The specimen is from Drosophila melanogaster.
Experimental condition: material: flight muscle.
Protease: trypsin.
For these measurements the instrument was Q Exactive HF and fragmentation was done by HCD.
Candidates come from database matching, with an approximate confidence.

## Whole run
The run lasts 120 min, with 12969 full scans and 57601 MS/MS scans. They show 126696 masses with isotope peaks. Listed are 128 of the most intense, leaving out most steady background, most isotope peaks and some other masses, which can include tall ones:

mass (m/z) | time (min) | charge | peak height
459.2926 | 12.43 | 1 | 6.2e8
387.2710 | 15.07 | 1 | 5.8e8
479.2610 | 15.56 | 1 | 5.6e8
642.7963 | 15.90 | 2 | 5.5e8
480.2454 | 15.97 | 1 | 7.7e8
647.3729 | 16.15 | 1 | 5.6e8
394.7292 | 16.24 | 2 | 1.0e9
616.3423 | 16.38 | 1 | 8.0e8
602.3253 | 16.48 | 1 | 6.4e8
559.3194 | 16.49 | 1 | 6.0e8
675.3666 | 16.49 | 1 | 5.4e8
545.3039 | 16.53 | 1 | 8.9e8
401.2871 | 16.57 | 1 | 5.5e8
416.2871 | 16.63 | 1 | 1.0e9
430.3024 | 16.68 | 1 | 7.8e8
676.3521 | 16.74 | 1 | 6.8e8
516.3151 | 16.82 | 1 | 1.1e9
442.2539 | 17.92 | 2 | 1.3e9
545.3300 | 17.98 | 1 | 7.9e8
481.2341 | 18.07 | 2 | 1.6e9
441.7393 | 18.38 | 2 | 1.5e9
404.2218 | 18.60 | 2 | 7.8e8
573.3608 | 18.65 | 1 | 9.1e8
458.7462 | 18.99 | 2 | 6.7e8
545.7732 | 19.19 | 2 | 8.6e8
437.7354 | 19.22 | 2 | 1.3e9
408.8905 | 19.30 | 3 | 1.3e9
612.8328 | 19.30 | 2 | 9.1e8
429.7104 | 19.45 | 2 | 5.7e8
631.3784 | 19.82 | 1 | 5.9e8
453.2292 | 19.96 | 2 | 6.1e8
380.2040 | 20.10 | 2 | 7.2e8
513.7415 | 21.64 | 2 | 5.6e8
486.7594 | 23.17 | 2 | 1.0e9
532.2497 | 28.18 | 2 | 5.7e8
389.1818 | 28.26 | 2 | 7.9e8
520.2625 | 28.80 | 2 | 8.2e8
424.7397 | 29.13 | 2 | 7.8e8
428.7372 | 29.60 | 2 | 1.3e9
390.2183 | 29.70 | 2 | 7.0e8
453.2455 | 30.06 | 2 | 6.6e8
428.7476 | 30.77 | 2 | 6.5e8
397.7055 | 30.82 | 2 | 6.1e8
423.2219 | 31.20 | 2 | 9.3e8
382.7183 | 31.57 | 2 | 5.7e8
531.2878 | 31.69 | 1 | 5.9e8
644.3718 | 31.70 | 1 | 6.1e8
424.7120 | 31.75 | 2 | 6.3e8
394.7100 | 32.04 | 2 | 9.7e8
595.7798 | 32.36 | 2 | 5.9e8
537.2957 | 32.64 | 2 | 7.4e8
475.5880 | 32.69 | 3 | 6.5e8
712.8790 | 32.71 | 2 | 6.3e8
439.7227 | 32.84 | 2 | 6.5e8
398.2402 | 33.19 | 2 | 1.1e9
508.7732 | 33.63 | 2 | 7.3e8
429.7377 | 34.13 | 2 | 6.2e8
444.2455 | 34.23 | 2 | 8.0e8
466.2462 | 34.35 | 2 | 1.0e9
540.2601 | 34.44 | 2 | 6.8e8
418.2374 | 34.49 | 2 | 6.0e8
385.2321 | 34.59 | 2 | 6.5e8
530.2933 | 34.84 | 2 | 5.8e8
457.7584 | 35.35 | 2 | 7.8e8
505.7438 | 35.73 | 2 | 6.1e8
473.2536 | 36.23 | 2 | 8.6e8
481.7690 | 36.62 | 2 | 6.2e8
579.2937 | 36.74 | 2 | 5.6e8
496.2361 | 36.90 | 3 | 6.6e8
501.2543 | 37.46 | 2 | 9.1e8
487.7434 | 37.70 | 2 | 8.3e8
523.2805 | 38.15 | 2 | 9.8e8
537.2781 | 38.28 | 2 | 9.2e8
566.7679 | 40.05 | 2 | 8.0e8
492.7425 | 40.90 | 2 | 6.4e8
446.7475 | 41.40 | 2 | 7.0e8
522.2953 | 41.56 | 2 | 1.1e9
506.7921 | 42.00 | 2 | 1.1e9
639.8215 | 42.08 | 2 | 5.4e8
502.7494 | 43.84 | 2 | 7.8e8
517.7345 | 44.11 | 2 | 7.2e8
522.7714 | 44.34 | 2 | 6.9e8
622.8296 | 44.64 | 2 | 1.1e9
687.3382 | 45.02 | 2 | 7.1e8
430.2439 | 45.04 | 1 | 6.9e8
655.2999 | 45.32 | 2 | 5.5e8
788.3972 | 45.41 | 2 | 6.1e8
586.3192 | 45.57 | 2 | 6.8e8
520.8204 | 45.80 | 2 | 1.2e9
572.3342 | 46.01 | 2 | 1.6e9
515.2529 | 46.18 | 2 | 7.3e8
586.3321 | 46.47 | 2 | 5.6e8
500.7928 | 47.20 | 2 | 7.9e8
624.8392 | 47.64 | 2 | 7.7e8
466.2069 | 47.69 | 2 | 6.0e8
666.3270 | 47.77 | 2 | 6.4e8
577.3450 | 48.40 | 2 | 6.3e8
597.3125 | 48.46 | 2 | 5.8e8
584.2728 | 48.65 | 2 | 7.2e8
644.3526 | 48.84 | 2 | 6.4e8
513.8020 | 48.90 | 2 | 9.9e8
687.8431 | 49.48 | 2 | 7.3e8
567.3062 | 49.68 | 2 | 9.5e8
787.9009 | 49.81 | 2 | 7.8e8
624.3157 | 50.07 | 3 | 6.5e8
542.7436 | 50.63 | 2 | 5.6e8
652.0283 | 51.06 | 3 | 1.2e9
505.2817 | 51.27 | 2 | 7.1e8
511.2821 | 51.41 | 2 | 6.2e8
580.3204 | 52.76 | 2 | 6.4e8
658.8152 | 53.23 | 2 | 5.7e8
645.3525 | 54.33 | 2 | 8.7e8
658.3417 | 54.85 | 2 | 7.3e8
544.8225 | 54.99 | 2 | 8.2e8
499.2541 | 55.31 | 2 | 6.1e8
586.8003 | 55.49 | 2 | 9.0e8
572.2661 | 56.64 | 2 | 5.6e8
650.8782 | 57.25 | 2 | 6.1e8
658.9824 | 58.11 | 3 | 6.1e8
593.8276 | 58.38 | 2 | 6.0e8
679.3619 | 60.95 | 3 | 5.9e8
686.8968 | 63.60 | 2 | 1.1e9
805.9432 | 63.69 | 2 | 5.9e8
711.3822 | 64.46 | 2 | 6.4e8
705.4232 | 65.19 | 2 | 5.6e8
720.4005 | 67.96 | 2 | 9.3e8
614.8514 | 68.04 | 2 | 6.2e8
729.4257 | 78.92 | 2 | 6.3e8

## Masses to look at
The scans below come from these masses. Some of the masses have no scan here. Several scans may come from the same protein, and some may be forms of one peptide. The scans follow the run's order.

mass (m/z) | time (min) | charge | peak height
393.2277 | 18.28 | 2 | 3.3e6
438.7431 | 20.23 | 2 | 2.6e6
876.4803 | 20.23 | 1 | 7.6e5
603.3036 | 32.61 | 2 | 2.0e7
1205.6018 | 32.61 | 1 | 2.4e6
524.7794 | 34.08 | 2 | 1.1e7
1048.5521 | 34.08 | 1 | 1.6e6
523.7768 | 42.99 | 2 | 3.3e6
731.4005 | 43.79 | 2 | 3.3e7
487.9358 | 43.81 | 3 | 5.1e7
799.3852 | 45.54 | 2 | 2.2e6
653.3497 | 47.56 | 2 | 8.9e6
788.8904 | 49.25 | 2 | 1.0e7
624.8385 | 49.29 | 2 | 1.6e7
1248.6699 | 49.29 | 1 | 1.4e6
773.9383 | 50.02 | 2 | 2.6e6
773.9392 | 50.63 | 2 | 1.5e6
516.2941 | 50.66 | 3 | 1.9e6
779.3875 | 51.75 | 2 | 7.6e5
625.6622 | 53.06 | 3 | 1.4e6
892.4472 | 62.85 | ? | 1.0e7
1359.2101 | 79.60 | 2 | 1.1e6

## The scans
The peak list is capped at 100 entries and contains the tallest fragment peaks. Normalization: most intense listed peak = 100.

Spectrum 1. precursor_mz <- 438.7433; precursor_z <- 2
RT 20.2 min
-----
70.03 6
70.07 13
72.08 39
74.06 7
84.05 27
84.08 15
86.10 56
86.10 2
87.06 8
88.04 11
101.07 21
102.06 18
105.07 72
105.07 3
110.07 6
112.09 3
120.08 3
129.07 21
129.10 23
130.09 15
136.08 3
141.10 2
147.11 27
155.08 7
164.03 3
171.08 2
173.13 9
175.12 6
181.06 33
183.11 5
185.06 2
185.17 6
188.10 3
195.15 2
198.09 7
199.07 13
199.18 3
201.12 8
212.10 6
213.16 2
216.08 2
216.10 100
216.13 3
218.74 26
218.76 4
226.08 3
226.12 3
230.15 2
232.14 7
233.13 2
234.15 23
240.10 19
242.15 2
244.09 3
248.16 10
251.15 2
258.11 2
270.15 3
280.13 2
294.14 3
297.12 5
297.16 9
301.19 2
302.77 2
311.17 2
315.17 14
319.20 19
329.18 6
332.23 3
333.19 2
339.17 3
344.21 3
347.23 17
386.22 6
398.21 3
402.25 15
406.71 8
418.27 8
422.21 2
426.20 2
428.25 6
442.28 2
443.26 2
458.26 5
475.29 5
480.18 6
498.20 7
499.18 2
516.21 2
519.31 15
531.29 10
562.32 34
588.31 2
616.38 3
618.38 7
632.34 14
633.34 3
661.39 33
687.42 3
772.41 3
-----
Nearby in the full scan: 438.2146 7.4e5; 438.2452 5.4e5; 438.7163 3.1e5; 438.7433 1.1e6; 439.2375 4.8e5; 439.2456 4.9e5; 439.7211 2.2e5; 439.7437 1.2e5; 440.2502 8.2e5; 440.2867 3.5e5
Possible peptides:
- SQVSQLSK, probability 0.99
Protein: Myosin heavy chain, muscle (Mhc, P05661)
Fragment ions:
mz,ion
216.10,b2
86.10,immonium L/I
72.08,immonium V
562.32,y5
661.39,y6
84.05,immonium Q-NH3
147.11,y1
234.15,y2
129.10,y1-H2O
101.07,immonium Q
347.23,y3
130.09,y1-NH3
84.08,immonium K-NH3
315.17,b3
199.07,b2-NH3
297.16,b3-H2O
198.09,b2-H2O
329.18,SQL internal
428.25,VSQL internal
386.22,y7-H2O 2+
458.26,y4-NH3
475.29,y4
188.10,a2
216.13,y2-H2O
311.17,SQL-H2O internal

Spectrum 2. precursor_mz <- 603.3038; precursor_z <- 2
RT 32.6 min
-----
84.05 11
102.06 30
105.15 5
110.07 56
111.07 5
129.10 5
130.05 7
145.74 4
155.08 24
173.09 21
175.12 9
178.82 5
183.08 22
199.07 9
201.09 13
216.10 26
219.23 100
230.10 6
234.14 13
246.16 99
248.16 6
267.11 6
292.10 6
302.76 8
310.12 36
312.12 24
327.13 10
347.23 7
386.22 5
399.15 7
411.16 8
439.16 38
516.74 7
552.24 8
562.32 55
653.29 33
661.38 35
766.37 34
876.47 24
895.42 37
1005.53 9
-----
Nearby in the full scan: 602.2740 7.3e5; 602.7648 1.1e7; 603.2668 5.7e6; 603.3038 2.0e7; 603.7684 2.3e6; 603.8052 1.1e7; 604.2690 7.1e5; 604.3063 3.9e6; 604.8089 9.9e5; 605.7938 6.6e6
Relative to scan 1, this peptide measures about 329.12 Da heavier. The peaks in common include that scan's y2, y3, y5 and y6.
Possible peptides:
- EAESQVSQLSK, probability 0.99
Protein: Myosin heavy chain, muscle (Mhc, P05661)
Fragment ions:
mz,ion
562.32,y5
661.38,y6
102.06,a1
312.12,b3-H2O
876.47,y8
183.08,b2-H2O
173.09,a2
201.09,b2
234.14,y2
84.05,immonium E-H2O
1005.53,y9
399.15,b4-H2O
347.23,y3
386.22,y7-H2O 2+
129.10,y1-H2O

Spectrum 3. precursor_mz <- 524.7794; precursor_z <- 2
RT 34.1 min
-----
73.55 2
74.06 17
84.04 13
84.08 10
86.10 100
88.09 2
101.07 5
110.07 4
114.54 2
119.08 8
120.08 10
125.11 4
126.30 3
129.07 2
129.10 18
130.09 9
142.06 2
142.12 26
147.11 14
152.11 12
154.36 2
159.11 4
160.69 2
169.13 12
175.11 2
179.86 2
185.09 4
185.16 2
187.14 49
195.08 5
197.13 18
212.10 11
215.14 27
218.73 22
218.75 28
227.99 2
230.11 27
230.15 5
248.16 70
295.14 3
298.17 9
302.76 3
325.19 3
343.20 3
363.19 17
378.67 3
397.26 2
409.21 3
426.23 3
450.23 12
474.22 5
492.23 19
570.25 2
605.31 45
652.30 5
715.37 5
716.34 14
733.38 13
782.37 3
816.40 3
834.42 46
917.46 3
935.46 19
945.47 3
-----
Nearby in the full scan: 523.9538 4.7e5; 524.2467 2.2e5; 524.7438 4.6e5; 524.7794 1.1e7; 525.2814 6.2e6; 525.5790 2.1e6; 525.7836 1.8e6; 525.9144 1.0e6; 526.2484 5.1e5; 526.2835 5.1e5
Possible peptides:
- LTTQLEDTK, probability 0.99
Protein: Myosin heavy chain, muscle (Mhc, P05661)
Fragment ions:
mz,ion
86.10,immonium L/I
248.16,y2
187.14,a2
834.42,y7
605.31,y5
230.11,TQ internal
215.14,b2
492.23,y4
935.46,y8
197.13,b2-H2O
129.10,y1-H2O
363.19,y3
74.06,immonium T
147.11,y1
716.34,y6-NH3
733.38,y6
84.04,immonium E-H2O
212.10,TQ-H2O internal
84.08,immonium K-NH3
130.09,y1-NH3
298.17,b3-H2O
474.22,y4-H2O
715.37,y6-H2O
101.07,immonium Q
230.15,y2-H2O
816.40,y7-H2O
426.23,b4-H2O
917.46,y8-H2O
409.21,y7-NH3 2+

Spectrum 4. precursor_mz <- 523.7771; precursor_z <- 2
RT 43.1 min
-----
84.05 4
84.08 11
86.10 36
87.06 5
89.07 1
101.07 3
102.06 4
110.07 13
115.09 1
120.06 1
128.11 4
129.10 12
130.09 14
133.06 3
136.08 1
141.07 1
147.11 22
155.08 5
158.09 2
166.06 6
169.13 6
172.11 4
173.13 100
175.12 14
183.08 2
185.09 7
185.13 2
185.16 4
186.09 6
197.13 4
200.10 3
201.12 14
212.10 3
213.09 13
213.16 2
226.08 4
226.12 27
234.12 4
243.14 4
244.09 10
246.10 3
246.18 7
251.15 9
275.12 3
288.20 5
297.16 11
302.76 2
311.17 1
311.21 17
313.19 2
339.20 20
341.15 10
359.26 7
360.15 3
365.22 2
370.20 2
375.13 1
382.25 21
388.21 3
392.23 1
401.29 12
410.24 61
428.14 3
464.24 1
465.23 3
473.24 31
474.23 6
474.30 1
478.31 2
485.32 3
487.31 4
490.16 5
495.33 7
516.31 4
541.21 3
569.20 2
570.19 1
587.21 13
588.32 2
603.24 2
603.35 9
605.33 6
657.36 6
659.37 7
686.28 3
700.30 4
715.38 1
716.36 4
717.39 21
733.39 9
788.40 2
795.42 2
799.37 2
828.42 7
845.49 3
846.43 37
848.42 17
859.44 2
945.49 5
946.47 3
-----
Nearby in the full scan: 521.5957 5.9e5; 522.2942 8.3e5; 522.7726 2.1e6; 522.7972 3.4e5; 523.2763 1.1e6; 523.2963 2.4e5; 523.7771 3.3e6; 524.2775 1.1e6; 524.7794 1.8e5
Possible peptides:
- SIENSDLLR, probability 0.99
Protein: Myosin heavy chain, muscle (Mhc, P05661)
Fragment ions:
mz,ion
173.13,a2
846.43,y7
86.10,immonium L/I
717.39,y6
201.12,b2
175.12,y1
401.29,y3
603.35,y5
828.42,y7-H2O
87.06,immonium N
288.20,y2
84.05,immonium E-H2O
516.31,y4
102.06,immonium E
158.09,y1-NH3

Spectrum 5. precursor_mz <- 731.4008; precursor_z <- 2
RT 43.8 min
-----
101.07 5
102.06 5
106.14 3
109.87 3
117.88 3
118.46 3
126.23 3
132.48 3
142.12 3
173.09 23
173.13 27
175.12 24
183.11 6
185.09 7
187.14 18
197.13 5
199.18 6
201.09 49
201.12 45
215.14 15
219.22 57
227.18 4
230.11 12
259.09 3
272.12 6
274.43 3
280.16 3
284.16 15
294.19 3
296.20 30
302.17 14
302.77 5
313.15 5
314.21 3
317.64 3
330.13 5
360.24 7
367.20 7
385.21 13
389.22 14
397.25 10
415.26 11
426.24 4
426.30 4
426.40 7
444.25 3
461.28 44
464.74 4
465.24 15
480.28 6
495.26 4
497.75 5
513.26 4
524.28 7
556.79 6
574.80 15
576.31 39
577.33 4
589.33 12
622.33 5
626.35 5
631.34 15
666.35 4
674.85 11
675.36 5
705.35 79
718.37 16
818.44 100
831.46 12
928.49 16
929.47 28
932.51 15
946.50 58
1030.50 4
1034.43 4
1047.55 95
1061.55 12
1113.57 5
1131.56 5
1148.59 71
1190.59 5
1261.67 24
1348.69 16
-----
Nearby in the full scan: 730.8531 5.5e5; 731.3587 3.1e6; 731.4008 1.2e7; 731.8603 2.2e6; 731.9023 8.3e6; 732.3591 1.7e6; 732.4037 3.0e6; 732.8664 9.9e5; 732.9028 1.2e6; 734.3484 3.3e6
Possible peptides:
- ISLTTQLEDTK(+57.02)R, probability 0.90
Protein: Myosin heavy chain, muscle (Mhc, P05661)
Fragment ions:
mz,ion
818.44,y6
1047.55,y8
705.35,y5
1148.59,y9
946.50,y7
201.12,b2
461.28,y3
576.31,y4
296.20,b3-H2O
929.47,y7-NH3
173.13,a2
1261.67,y10
175.12,y1
187.14,LT-CO internal
928.49,y7-H2O
465.24,y7-NH3 2+
215.14,LT internal
574.80,y9 2+
631.34,y10 2+
284.16,SLT-H2O internal
302.17,SLT internal
230.11,TQ internal
415.26,b4
397.25,b4-H2O
360.24,y2
524.28,y8 2+
183.11,b2-H2O
626.35,b6-H2O
197.13,LT-H2O internal
102.06,immonium E
101.07,immonium Q
622.33,y10-H2O 2+
666.35,y11-NH3 2+
464.74,y7-H2O 2+
314.21,b3
444.25,LTTQ internal

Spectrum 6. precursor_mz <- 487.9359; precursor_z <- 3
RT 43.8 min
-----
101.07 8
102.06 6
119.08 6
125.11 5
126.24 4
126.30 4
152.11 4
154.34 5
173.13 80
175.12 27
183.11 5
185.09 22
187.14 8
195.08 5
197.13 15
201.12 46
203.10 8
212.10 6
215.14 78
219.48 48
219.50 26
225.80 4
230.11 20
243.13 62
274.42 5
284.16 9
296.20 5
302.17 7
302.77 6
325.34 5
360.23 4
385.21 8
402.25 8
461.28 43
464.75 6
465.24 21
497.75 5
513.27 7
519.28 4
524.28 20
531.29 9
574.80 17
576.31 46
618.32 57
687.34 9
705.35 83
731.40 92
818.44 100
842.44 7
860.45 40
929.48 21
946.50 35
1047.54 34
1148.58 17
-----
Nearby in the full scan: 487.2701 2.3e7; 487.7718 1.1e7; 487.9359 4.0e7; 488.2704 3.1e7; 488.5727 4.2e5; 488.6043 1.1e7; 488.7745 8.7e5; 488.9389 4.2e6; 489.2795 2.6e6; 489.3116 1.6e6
Same neutral mass as scan 5, in a different charge state and at about the same time. The peaks in common include that scan's y4, y5, y6, y7, y8, y8 2+, y9 and y9 2+.
Possible peptides:
- ISLTTQLEDTK(+57.02)R, probability 0.75
Protein: Myosin heavy chain, muscle (Mhc, P05661), if the peptide is right
Fragment ions:
mz,ion
818.44,y6
731.40,parent 2+
705.35,y5
173.13,a2
215.14,LT internal
243.13,LE internal
201.12,b2
576.31,y4
461.28,y3
946.50,y7
1047.54,y8
175.12,y1
185.09,TT-H2O internal
465.24,y7-NH3 2+
929.48,y7-NH3
524.28,y8 2+
230.11,TQ internal
1148.58,y9
574.80,y9 2+
197.13,LT-H2O internal
284.16,SLT-H2O internal
687.34,y5-H2O
101.07,immonium Q
203.10,TT internal
187.14,LT-CO internal
302.17,SLT internal
102.06,immonium E
464.75,y7-H2O 2+
212.10,TQ-H2O internal
296.20,b3-H2O
183.11,b2-H2O
360.23,y2

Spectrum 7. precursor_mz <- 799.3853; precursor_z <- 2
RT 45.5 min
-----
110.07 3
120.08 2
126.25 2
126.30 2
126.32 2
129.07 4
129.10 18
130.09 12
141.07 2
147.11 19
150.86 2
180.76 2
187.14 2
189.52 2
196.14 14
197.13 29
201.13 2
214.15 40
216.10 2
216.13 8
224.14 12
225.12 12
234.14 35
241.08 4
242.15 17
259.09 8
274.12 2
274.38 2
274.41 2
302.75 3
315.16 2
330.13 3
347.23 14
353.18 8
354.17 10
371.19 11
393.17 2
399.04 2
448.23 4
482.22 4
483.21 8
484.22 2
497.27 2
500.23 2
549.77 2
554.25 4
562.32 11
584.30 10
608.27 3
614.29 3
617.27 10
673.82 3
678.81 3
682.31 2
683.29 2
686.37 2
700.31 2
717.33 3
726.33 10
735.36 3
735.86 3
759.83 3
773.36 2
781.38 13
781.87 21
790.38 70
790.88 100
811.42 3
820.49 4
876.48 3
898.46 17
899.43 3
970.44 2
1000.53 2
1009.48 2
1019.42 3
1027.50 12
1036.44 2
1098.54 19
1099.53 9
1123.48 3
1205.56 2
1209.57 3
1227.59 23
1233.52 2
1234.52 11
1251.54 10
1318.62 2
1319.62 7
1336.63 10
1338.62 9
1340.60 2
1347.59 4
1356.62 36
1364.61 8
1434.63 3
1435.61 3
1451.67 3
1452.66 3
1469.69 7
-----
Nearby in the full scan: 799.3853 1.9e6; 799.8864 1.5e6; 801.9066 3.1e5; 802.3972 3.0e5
Possible peptides: no confident match

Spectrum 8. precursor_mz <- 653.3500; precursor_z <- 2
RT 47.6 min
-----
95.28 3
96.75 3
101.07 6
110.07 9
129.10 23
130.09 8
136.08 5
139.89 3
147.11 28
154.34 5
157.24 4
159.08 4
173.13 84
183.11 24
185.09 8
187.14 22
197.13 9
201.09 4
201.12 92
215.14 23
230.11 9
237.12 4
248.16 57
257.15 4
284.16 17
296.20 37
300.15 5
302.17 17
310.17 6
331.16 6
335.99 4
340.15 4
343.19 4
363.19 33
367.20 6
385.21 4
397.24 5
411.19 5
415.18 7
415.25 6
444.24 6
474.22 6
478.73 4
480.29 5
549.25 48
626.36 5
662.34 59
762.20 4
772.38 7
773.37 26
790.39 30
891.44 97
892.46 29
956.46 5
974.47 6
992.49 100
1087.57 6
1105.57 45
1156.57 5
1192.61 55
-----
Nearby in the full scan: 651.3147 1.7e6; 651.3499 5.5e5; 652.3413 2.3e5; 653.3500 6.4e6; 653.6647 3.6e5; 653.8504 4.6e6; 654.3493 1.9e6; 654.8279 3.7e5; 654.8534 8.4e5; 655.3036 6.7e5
Compared with scan 5, the neutral mass is about 156.10 Da lighter. The peaks in common include scan 5's b2 and b4. Shifted by that mass: that scan's y5 to 549.25 (y4 here), y6 to 662.34 (y5 here), y7 to 790.39 (y6 here), y8 to 891.44 (y7 here), y9 to 992.49 (y8 here).
Possible peptides:
- ISLTTQLE(+57.02)DTK, probability 0.75
Protein: Myosin heavy chain, muscle (Mhc, P05661), if the peptide is right
Fragment ions:
mz,ion
992.49,y8
891.44,y7
201.12,b2
173.13,a2
662.34,y5
248.16,y2
1192.61,y10
549.25,y4
1105.57,y9
296.20,b3-H2O
363.19,y3
790.39,y6
147.11,y1
773.37,y6-NH3
183.11,b2-H2O
129.10,y1-H2O
215.14,LT internal
187.14,LT-CO internal
302.17,SLT internal
284.16,SLT-H2O internal
230.11,TQ internal
197.13,LT-H2O internal
130.09,y1-NH3
415.18,LE(+57.02)D internal
772.38,y6-H2O
331.16,TTQ internal
101.07,immonium Q
1087.57,y9-H2O
974.47,y8-H2O
415.25,b4
397.24,b4-H2O
300.15,LE(+57.02) internal

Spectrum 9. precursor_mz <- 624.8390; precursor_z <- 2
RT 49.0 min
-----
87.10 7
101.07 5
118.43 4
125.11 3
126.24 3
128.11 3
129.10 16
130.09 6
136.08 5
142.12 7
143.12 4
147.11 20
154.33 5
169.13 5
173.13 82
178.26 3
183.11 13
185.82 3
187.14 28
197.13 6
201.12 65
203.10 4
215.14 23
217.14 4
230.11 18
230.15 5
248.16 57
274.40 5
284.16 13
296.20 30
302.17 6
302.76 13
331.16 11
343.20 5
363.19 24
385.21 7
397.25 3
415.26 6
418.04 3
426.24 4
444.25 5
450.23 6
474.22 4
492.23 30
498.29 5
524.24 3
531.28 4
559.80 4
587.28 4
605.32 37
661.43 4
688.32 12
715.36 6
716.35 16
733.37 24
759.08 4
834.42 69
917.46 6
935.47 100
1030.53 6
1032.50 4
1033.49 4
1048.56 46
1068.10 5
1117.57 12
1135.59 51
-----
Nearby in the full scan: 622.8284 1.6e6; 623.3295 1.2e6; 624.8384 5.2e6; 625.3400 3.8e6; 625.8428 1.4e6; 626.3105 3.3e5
Relative to scan 3, the neutral mass is about 200.12 Da heavier. Shared peaks include scan 3's y1, y2, y3, y4, y5, y7 and y8. Moved by the same mass: scan 3's b2 to 415.26 (b4 here).
Possible peptides:
- ISLTTQLEDTK, probability 0.99
Protein: Myosin heavy chain, muscle (Mhc, P05661)
Fragment ions:
mz,ion
935.47,y8
173.13,a2
834.42,y7
201.12,b2
248.16,y2
1135.59,y10
1048.56,y9
605.32,y5
492.23,y4
296.20,b3-H2O
187.14,LT-CO internal
363.19,y3
215.14,LT internal
147.11,y1
230.11,TQ internal
716.35,y6-NH3
129.10,y1-H2O
183.11,b2-H2O
284.16,SLT-H2O internal
1117.57,y10-H2O
331.16,TTQ internal
130.09,y1-NH3
715.36,y6-H2O
302.17,SLT internal
197.13,LT-H2O internal
917.46,y8-H2O
415.26,b4
444.25,LTTQ internal
230.15,y2-H2O
343.20,TQL internal
101.07,immonium Q
203.10,TT internal
474.22,y4-H2O
397.25,b4-H2O

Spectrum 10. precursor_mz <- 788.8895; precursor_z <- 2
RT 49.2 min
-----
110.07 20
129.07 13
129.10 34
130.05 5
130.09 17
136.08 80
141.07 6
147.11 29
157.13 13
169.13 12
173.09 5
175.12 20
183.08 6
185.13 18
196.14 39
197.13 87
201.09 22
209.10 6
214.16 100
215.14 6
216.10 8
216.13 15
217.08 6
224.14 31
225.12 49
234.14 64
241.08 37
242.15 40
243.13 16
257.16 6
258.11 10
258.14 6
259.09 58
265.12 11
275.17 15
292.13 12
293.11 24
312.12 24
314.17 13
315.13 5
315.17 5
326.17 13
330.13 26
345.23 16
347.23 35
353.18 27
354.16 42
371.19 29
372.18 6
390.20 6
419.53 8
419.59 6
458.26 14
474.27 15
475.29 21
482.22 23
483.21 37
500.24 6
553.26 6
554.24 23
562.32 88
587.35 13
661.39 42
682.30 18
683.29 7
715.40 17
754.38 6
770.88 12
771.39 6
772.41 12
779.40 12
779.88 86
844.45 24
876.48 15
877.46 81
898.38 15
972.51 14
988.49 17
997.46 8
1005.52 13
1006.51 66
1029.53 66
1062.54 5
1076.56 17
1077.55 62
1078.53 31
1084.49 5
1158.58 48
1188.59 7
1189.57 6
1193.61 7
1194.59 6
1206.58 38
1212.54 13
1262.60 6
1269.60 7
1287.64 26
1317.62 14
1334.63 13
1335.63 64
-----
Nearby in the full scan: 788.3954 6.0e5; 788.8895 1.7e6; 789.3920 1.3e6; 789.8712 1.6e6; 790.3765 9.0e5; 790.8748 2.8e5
Relative to scan 2, the neutral mass is about 371.17 Da heavier. The peaks in common include scan 2's y2, y3, y5 and y6.
Possible peptides:
- QLEEAESQ(+0.98)VSQLSK, probability 0.95
Protein: Myosin heavy chain, muscle (Mhc, P05661)
Fragment ions:
mz,ion
214.16,a2
562.32,y5
779.88,parent-H2O 2+
877.46,y8
1006.51,y9
234.14,y2
1335.63,y12
1077.55,y10
259.09,EE internal
225.12,b2-NH3
661.39,y6
354.16,b3-NH3
242.15,b2
1206.58,y11
483.21,b4-NH3
241.08,EE-H2O internal
347.23,y3
129.10,y1-H2O
224.14,b2-H2O
371.19,b3
147.11,y1
353.18,b3-H2O
330.13,EEA internal
312.12,EEA-H2O internal
554.24,b5-NH3
482.22,b4-H2O
201.09,EA internal
475.29,y4
682.30,b6-H2O
988.49,y9-H2O
130.09,y1-NH3
243.13,LE internal
216.13,y2-H2O
898.38,b8-H2O
1317.62,y12-H2O
458.26,y4-NH3
1212.54,b11-H2O
772.41,y7-H2O
216.10,SQ internal
997.46,b9-H2O
683.29,b6-NH3
215.14,LE-CO internal
553.26,b5-H2O
500.24,b4
1189.57,y11-NH3
217.08,ES internal
183.08,EA-H2O internal
315.17,VSQ internal
173.09,EA-CO internal
1084.49,b10-H2O

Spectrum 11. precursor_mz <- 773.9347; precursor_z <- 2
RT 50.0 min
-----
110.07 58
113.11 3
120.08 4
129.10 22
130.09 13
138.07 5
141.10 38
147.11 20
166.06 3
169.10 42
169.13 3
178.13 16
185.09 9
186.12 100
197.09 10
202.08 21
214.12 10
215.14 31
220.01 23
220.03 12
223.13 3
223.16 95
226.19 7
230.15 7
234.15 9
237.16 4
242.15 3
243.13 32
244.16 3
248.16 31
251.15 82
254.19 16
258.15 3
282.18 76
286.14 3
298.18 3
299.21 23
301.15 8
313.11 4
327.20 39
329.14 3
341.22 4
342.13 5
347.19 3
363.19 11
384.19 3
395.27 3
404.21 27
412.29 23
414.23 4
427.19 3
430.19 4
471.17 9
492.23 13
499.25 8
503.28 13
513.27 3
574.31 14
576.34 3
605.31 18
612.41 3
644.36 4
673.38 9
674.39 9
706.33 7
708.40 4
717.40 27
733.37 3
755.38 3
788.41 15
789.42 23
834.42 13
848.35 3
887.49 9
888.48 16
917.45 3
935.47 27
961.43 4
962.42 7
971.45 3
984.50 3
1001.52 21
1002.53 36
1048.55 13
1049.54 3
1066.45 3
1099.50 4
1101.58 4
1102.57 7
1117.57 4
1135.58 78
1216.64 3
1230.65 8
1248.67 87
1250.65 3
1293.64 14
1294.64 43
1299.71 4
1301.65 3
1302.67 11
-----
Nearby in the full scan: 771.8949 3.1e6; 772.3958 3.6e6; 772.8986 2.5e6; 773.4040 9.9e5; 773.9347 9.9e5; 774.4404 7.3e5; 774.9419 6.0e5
Against scan 9, this peptide measures about 298.19 Da heavier. The peaks in common include scan 9's y2, y3, y4, y5, y7, y8, y9 and y10.
Possible peptides:
- IK(+57.02)ISLTTQLEDTK, probability 0.75
Protein: Myosin heavy chain, muscle (Mhc, P05661), if the peptide is right
Fragment ions:
mz,ion
1248.67,y11
1135.58,y10
282.18,b2-NH3
248.16,y2
717.40,y12 2+
935.47,y8
412.29,b3
299.21,b2
129.10,y1-H2O
147.11,y1
605.31,y5
492.23,y4
130.09,y1-NH3
1048.55,y9
834.42,y7
363.19,y3
1230.65,y11-H2O
230.15,y2-H2O
1117.57,y10-H2O
1299.71,b11
708.40,y12-H2O 2+
395.27,b3-NH3
917.45,y8-H2O
733.37,y6
612.41,b5

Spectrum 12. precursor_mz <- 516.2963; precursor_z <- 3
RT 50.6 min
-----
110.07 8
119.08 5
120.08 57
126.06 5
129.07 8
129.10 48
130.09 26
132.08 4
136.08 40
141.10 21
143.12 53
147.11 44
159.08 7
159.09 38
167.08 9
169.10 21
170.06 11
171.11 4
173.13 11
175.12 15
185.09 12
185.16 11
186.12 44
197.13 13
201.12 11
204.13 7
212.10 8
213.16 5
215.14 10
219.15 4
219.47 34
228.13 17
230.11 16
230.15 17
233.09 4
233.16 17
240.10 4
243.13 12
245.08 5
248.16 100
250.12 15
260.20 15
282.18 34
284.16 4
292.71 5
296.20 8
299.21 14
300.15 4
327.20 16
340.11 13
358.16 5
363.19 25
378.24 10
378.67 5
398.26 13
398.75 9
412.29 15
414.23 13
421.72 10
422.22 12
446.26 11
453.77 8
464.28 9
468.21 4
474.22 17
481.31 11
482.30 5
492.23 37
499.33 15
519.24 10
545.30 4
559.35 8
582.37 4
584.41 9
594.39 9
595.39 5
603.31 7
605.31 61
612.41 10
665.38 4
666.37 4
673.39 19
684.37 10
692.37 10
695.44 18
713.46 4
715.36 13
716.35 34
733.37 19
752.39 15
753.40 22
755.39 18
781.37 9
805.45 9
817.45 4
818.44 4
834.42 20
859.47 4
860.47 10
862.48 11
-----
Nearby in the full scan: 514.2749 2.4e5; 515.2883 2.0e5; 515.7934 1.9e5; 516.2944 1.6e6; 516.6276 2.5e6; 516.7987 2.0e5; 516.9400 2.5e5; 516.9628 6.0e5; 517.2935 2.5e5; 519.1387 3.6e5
Possible peptides:
- (+57.02)-IKISLTTQLEDTK, probability 0.45
- IK(+57.02)ISLTTQLEDTK, probability 0.45
Same sequence; the site is what is uncertain.
Protein: Myosin heavy chain, muscle (Mhc, P05661)
Fragment ions, assuming the first:
mz,ion
248.16,y2
605.31,y5
143.12,a1
129.10,y1-H2O
147.11,y1
492.23,y4
716.35,y6-NH3
282.18,b2-NH3
130.09,y1-NH3
363.19,y3
141.10,b2-H2O 2+
834.42,y7
733.37,y6
695.44,b6-H2O
230.15,y2-H2O
474.22,y4-H2O
230.11,TQ internal
412.29,b3
499.33,b4
299.21,b2
197.13,LT-H2O internal
715.36,y6-H2O
243.13,LE internal
481.31,b4-H2O
173.13,IS-CO internal
201.12,IS internal
692.37,b12-NH3 2+
215.14,LT internal
612.41,b5
594.39,b5-H2O
584.41,a5
398.75,b7-H2O 2+
212.10,TQ-H2O internal
595.39,b5-NH3
482.30,b4-NH3
358.16,LED internal
245.08,ED internal
713.46,b6
171.11,b1

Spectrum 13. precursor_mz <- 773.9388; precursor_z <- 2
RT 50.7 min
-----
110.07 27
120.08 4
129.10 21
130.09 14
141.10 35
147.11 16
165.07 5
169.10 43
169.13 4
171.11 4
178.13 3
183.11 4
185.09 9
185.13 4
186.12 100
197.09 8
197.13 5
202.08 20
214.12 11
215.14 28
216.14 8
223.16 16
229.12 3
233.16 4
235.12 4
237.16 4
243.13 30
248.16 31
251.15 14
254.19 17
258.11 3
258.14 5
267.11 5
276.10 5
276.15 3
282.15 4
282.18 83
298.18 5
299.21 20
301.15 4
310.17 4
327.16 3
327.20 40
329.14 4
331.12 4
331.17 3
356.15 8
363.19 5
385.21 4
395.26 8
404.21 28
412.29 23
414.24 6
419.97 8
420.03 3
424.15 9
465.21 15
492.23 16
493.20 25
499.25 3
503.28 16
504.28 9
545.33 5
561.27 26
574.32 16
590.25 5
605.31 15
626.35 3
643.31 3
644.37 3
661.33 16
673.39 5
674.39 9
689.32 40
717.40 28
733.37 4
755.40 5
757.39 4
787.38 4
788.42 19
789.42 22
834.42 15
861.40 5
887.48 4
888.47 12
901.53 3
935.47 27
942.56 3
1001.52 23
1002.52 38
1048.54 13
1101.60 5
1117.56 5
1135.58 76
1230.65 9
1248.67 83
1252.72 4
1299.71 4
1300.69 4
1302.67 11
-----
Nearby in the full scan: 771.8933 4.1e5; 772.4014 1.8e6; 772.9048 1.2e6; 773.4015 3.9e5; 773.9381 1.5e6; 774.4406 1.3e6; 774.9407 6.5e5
Against scan 9, the neutral mass is about 298.20 Da heavier. Recurring here: that scan's y2, y3, y4, y5, y7, y8, y9 and y10.
Possible peptides:
- IK(+57.02)ISLTTQLEDTK, probability 0.75
Protein: Myosin heavy chain, muscle (Mhc, P05661), if the peptide is right
Fragment ions:
mz,ion
282.18,b2-NH3
1248.67,y11
1135.58,y10
248.16,y2
717.40,y12 2+
935.47,y8
412.29,b3
129.10,y1-H2O
299.21,b2
147.11,y1
492.23,y4
834.42,y7
605.31,y5
130.09,y1-NH3
1048.54,y9
1230.65,y11-H2O
395.26,b3-NH3
363.19,y3
1117.56,y10-H2O
1299.71,b11
733.37,y6
942.56,b8

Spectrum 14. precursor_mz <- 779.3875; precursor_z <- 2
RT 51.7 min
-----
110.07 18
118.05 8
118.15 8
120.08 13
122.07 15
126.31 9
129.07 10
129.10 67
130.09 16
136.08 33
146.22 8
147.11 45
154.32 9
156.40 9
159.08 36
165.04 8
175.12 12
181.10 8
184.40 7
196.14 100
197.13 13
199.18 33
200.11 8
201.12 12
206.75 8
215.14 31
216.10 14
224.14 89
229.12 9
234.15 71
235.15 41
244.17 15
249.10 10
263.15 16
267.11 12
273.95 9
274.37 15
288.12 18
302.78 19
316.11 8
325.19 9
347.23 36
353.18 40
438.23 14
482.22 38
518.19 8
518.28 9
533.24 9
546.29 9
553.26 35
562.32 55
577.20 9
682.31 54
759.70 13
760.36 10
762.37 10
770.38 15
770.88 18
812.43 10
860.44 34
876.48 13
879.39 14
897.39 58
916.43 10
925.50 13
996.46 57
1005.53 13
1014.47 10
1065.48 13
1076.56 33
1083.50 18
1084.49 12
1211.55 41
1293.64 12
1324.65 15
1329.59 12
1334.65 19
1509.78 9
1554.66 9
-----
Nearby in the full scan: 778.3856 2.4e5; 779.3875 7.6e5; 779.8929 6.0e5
Possible peptides:
- QLE(-18.01)EAESQVSQLSK, probability 0.35
- QLEE(-18.01)AESQVSQLSK, probability 0.15
Same sequence; the site is what is uncertain.
Protein: Myosin heavy chain, muscle (Mhc, P05661), if the peptide is right
Fragment ions, assuming the first:
mz,ion
224.14,b2-H2O
234.15,y2
129.10,y1-H2O
897.39,b8
996.46,b9
562.32,y5
682.31,b6
147.11,y1
1211.55,b11
353.18,b3
482.22,b4
347.23,y3
553.26,b5
1076.56,y10
288.12,AES internal
1083.50,b10
770.88,parent-NH3 2+
130.09,y1-NH3
770.38,parent-H2O 2+
1324.65,b12
879.39,b8-H2O
216.10,SQ internal
876.48,y8
1005.53,y9
1065.48,b10-H2O
201.12,LS internal
325.19,a3

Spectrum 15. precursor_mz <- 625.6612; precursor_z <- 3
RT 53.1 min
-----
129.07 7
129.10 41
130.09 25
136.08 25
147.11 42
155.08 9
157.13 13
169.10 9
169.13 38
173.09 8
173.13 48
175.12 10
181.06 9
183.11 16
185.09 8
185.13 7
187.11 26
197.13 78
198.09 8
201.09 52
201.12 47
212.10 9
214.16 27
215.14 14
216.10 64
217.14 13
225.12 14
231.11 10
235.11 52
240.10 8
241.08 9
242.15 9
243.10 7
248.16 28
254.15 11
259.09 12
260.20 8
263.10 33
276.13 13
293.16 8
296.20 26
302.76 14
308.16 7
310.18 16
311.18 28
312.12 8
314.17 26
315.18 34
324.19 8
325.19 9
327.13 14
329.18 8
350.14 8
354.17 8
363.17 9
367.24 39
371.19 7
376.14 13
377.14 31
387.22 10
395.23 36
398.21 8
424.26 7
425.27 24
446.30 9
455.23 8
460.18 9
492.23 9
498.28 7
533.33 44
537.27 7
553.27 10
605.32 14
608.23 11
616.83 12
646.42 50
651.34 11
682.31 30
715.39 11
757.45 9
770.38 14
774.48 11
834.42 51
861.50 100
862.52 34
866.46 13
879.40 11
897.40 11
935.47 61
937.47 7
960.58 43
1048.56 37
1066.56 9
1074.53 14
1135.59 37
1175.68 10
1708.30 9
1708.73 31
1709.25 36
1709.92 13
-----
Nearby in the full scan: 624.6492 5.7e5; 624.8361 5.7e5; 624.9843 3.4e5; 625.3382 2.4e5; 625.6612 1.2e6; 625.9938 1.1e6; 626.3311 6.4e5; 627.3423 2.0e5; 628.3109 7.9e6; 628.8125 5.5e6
Relative to scan 10, this peptide measures about 298.20 Da heavier. Shared peaks include that scan's b2, b3 and y1. Moved by the same mass: that scan's y8 to 1175.68 (y10 here).
Possible peptides:
- QLEEAESQVSQLSK(+58.01)IK, probability 0.75
Protein: Myosin heavy chain, muscle (Mhc, P05661), if the peptide is right
Fragment ions:
mz,ion
861.50,y7
646.42,y5
533.33,y4
960.58,y8
147.11,y1
129.10,y1-H2O
682.31,b6-H2O
214.16,a2
130.09,y1-NH3
215.14,y3-NH3 2+
225.12,b2-NH3
897.40,b8-H2O
774.48,y6
1175.68,y10
553.27,b5-H2O
757.45,y6-NH3
446.30,y3
242.15,b2
260.20,y2
354.17,b3-NH3
371.19,b3

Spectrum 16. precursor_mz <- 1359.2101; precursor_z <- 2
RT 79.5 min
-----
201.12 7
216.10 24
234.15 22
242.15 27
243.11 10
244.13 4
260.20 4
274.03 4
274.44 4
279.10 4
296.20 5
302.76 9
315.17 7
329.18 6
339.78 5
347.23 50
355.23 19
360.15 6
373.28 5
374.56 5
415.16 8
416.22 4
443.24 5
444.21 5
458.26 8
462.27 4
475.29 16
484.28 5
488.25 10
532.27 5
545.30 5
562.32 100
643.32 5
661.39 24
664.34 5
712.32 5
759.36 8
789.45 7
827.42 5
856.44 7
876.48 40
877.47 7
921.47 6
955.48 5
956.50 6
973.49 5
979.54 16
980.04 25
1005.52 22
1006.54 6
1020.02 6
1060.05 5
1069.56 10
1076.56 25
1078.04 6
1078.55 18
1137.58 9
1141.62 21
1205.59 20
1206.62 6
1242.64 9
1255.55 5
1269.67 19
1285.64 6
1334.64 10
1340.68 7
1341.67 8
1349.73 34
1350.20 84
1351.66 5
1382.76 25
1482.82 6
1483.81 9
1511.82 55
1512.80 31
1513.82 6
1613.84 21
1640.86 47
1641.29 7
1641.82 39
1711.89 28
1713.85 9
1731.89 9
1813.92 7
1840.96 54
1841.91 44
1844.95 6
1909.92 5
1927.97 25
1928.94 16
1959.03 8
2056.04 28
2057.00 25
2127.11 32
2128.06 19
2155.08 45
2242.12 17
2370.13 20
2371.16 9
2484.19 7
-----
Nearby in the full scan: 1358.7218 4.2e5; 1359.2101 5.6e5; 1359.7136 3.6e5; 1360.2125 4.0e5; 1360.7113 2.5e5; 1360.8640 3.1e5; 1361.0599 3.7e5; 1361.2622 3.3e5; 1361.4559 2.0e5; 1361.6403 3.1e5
Possible peptides:
- LSIENSDLLRQLEEAESQVSQLSK with an M+1 precursor, probability 0.99
Protein: Myosin heavy chain, muscle (Mhc, P05661)
Fragment ions:
mz,ion
562.32,y5
1350.20,parent-NH3 2+
1511.82,b13
1840.96,b16
347.23,y3
1640.86,b14
2155.08,b19
876.48,y8
2056.04,b18
1711.89,b15
242.15,QL internal
1382.76,b12
1076.56,y10
980.04,y17 2+ isotope
1927.97,b17
216.10,SQ internal
661.39,y6
234.15,y2
1005.52,y9
1141.62,b10
1205.59,y11
1269.67,b11
1078.55,b19 2+ isotope
2242.12,b20
475.29,y4
979.54,y17 2+
1334.64,y12
1713.85,y15-H2O
1137.58,y20 2+
1731.89,y15
1483.81,a13
458.26,y4-NH3
759.36,b7
315.17,SQV internal
201.12,b2
856.44,b15 2+
789.45,y7
1020.02,b18-NH3 2+
329.18,SQL internal
1844.95,y16
1285.64,b23 2+
1078.04,b19 2+
545.30,y5-NH3
955.48,b17-H2O 2+
296.20,b3-H2O
1909.92,b17-H2O
444.21,SIEN internal
416.22,SQLS internal

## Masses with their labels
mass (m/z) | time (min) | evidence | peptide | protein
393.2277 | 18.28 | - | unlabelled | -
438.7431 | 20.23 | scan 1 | SQVSQLSK | Mhc
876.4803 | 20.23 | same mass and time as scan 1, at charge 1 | SQVSQLSK | Mhc
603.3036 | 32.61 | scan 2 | EAESQVSQLSK | Mhc
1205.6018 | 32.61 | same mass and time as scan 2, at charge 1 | EAESQVSQLSK | Mhc
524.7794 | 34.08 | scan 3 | LTTQLEDTK | Mhc
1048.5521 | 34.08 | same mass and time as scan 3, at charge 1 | LTTQLEDTK | Mhc
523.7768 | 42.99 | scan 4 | SIENSDLLR | Mhc
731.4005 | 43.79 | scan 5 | ISLTTQLEDTK(+57.02)R | Mhc
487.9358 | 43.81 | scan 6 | ISLTTQLEDTK(+57.02)R (uncertain) | Mhc, if the peptide is right
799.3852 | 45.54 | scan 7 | unlabelled | -
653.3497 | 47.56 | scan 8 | ISLTTQLE(+57.02)DTK (uncertain) | Mhc, if the peptide is right
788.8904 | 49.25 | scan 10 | QLEEAESQ(+0.98)VSQLSK | Mhc
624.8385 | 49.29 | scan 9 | ISLTTQLEDTK | Mhc
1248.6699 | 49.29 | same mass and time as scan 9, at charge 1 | ISLTTQLEDTK | Mhc
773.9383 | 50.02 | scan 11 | IK(+57.02)ISLTTQLEDTK (uncertain) | Mhc, if the peptide is right
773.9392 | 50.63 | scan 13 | IK(+57.02)ISLTTQLEDTK (uncertain) | Mhc, if the peptide is right
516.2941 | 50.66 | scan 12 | (+57.02)-IKISLTTQLEDTK (site uncertain) | Mhc
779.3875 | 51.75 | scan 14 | QLE(-18.01)EAESQVSQLSK (only a guess) | Mhc, if the peptide is right
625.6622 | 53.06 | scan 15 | QLEEAESQVSQLSK(+58.01)IK (uncertain) | Mhc, if the peptide is right
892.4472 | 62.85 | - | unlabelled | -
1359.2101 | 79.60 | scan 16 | LSIENSDLLRQLEEAESQVSQLSK with an M+1 precursor | Mhc

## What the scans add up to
- Scans 1, 2, 3, 4, 5, 9, 10, 12 and 16: 9 peptides of Myosin heavy chain, muscle (Mhc, P05661). These scans cover residues 1279-1316 of its 1962 residues. Scans 6, 8, 11, 13, 14 and 15 may belong here too.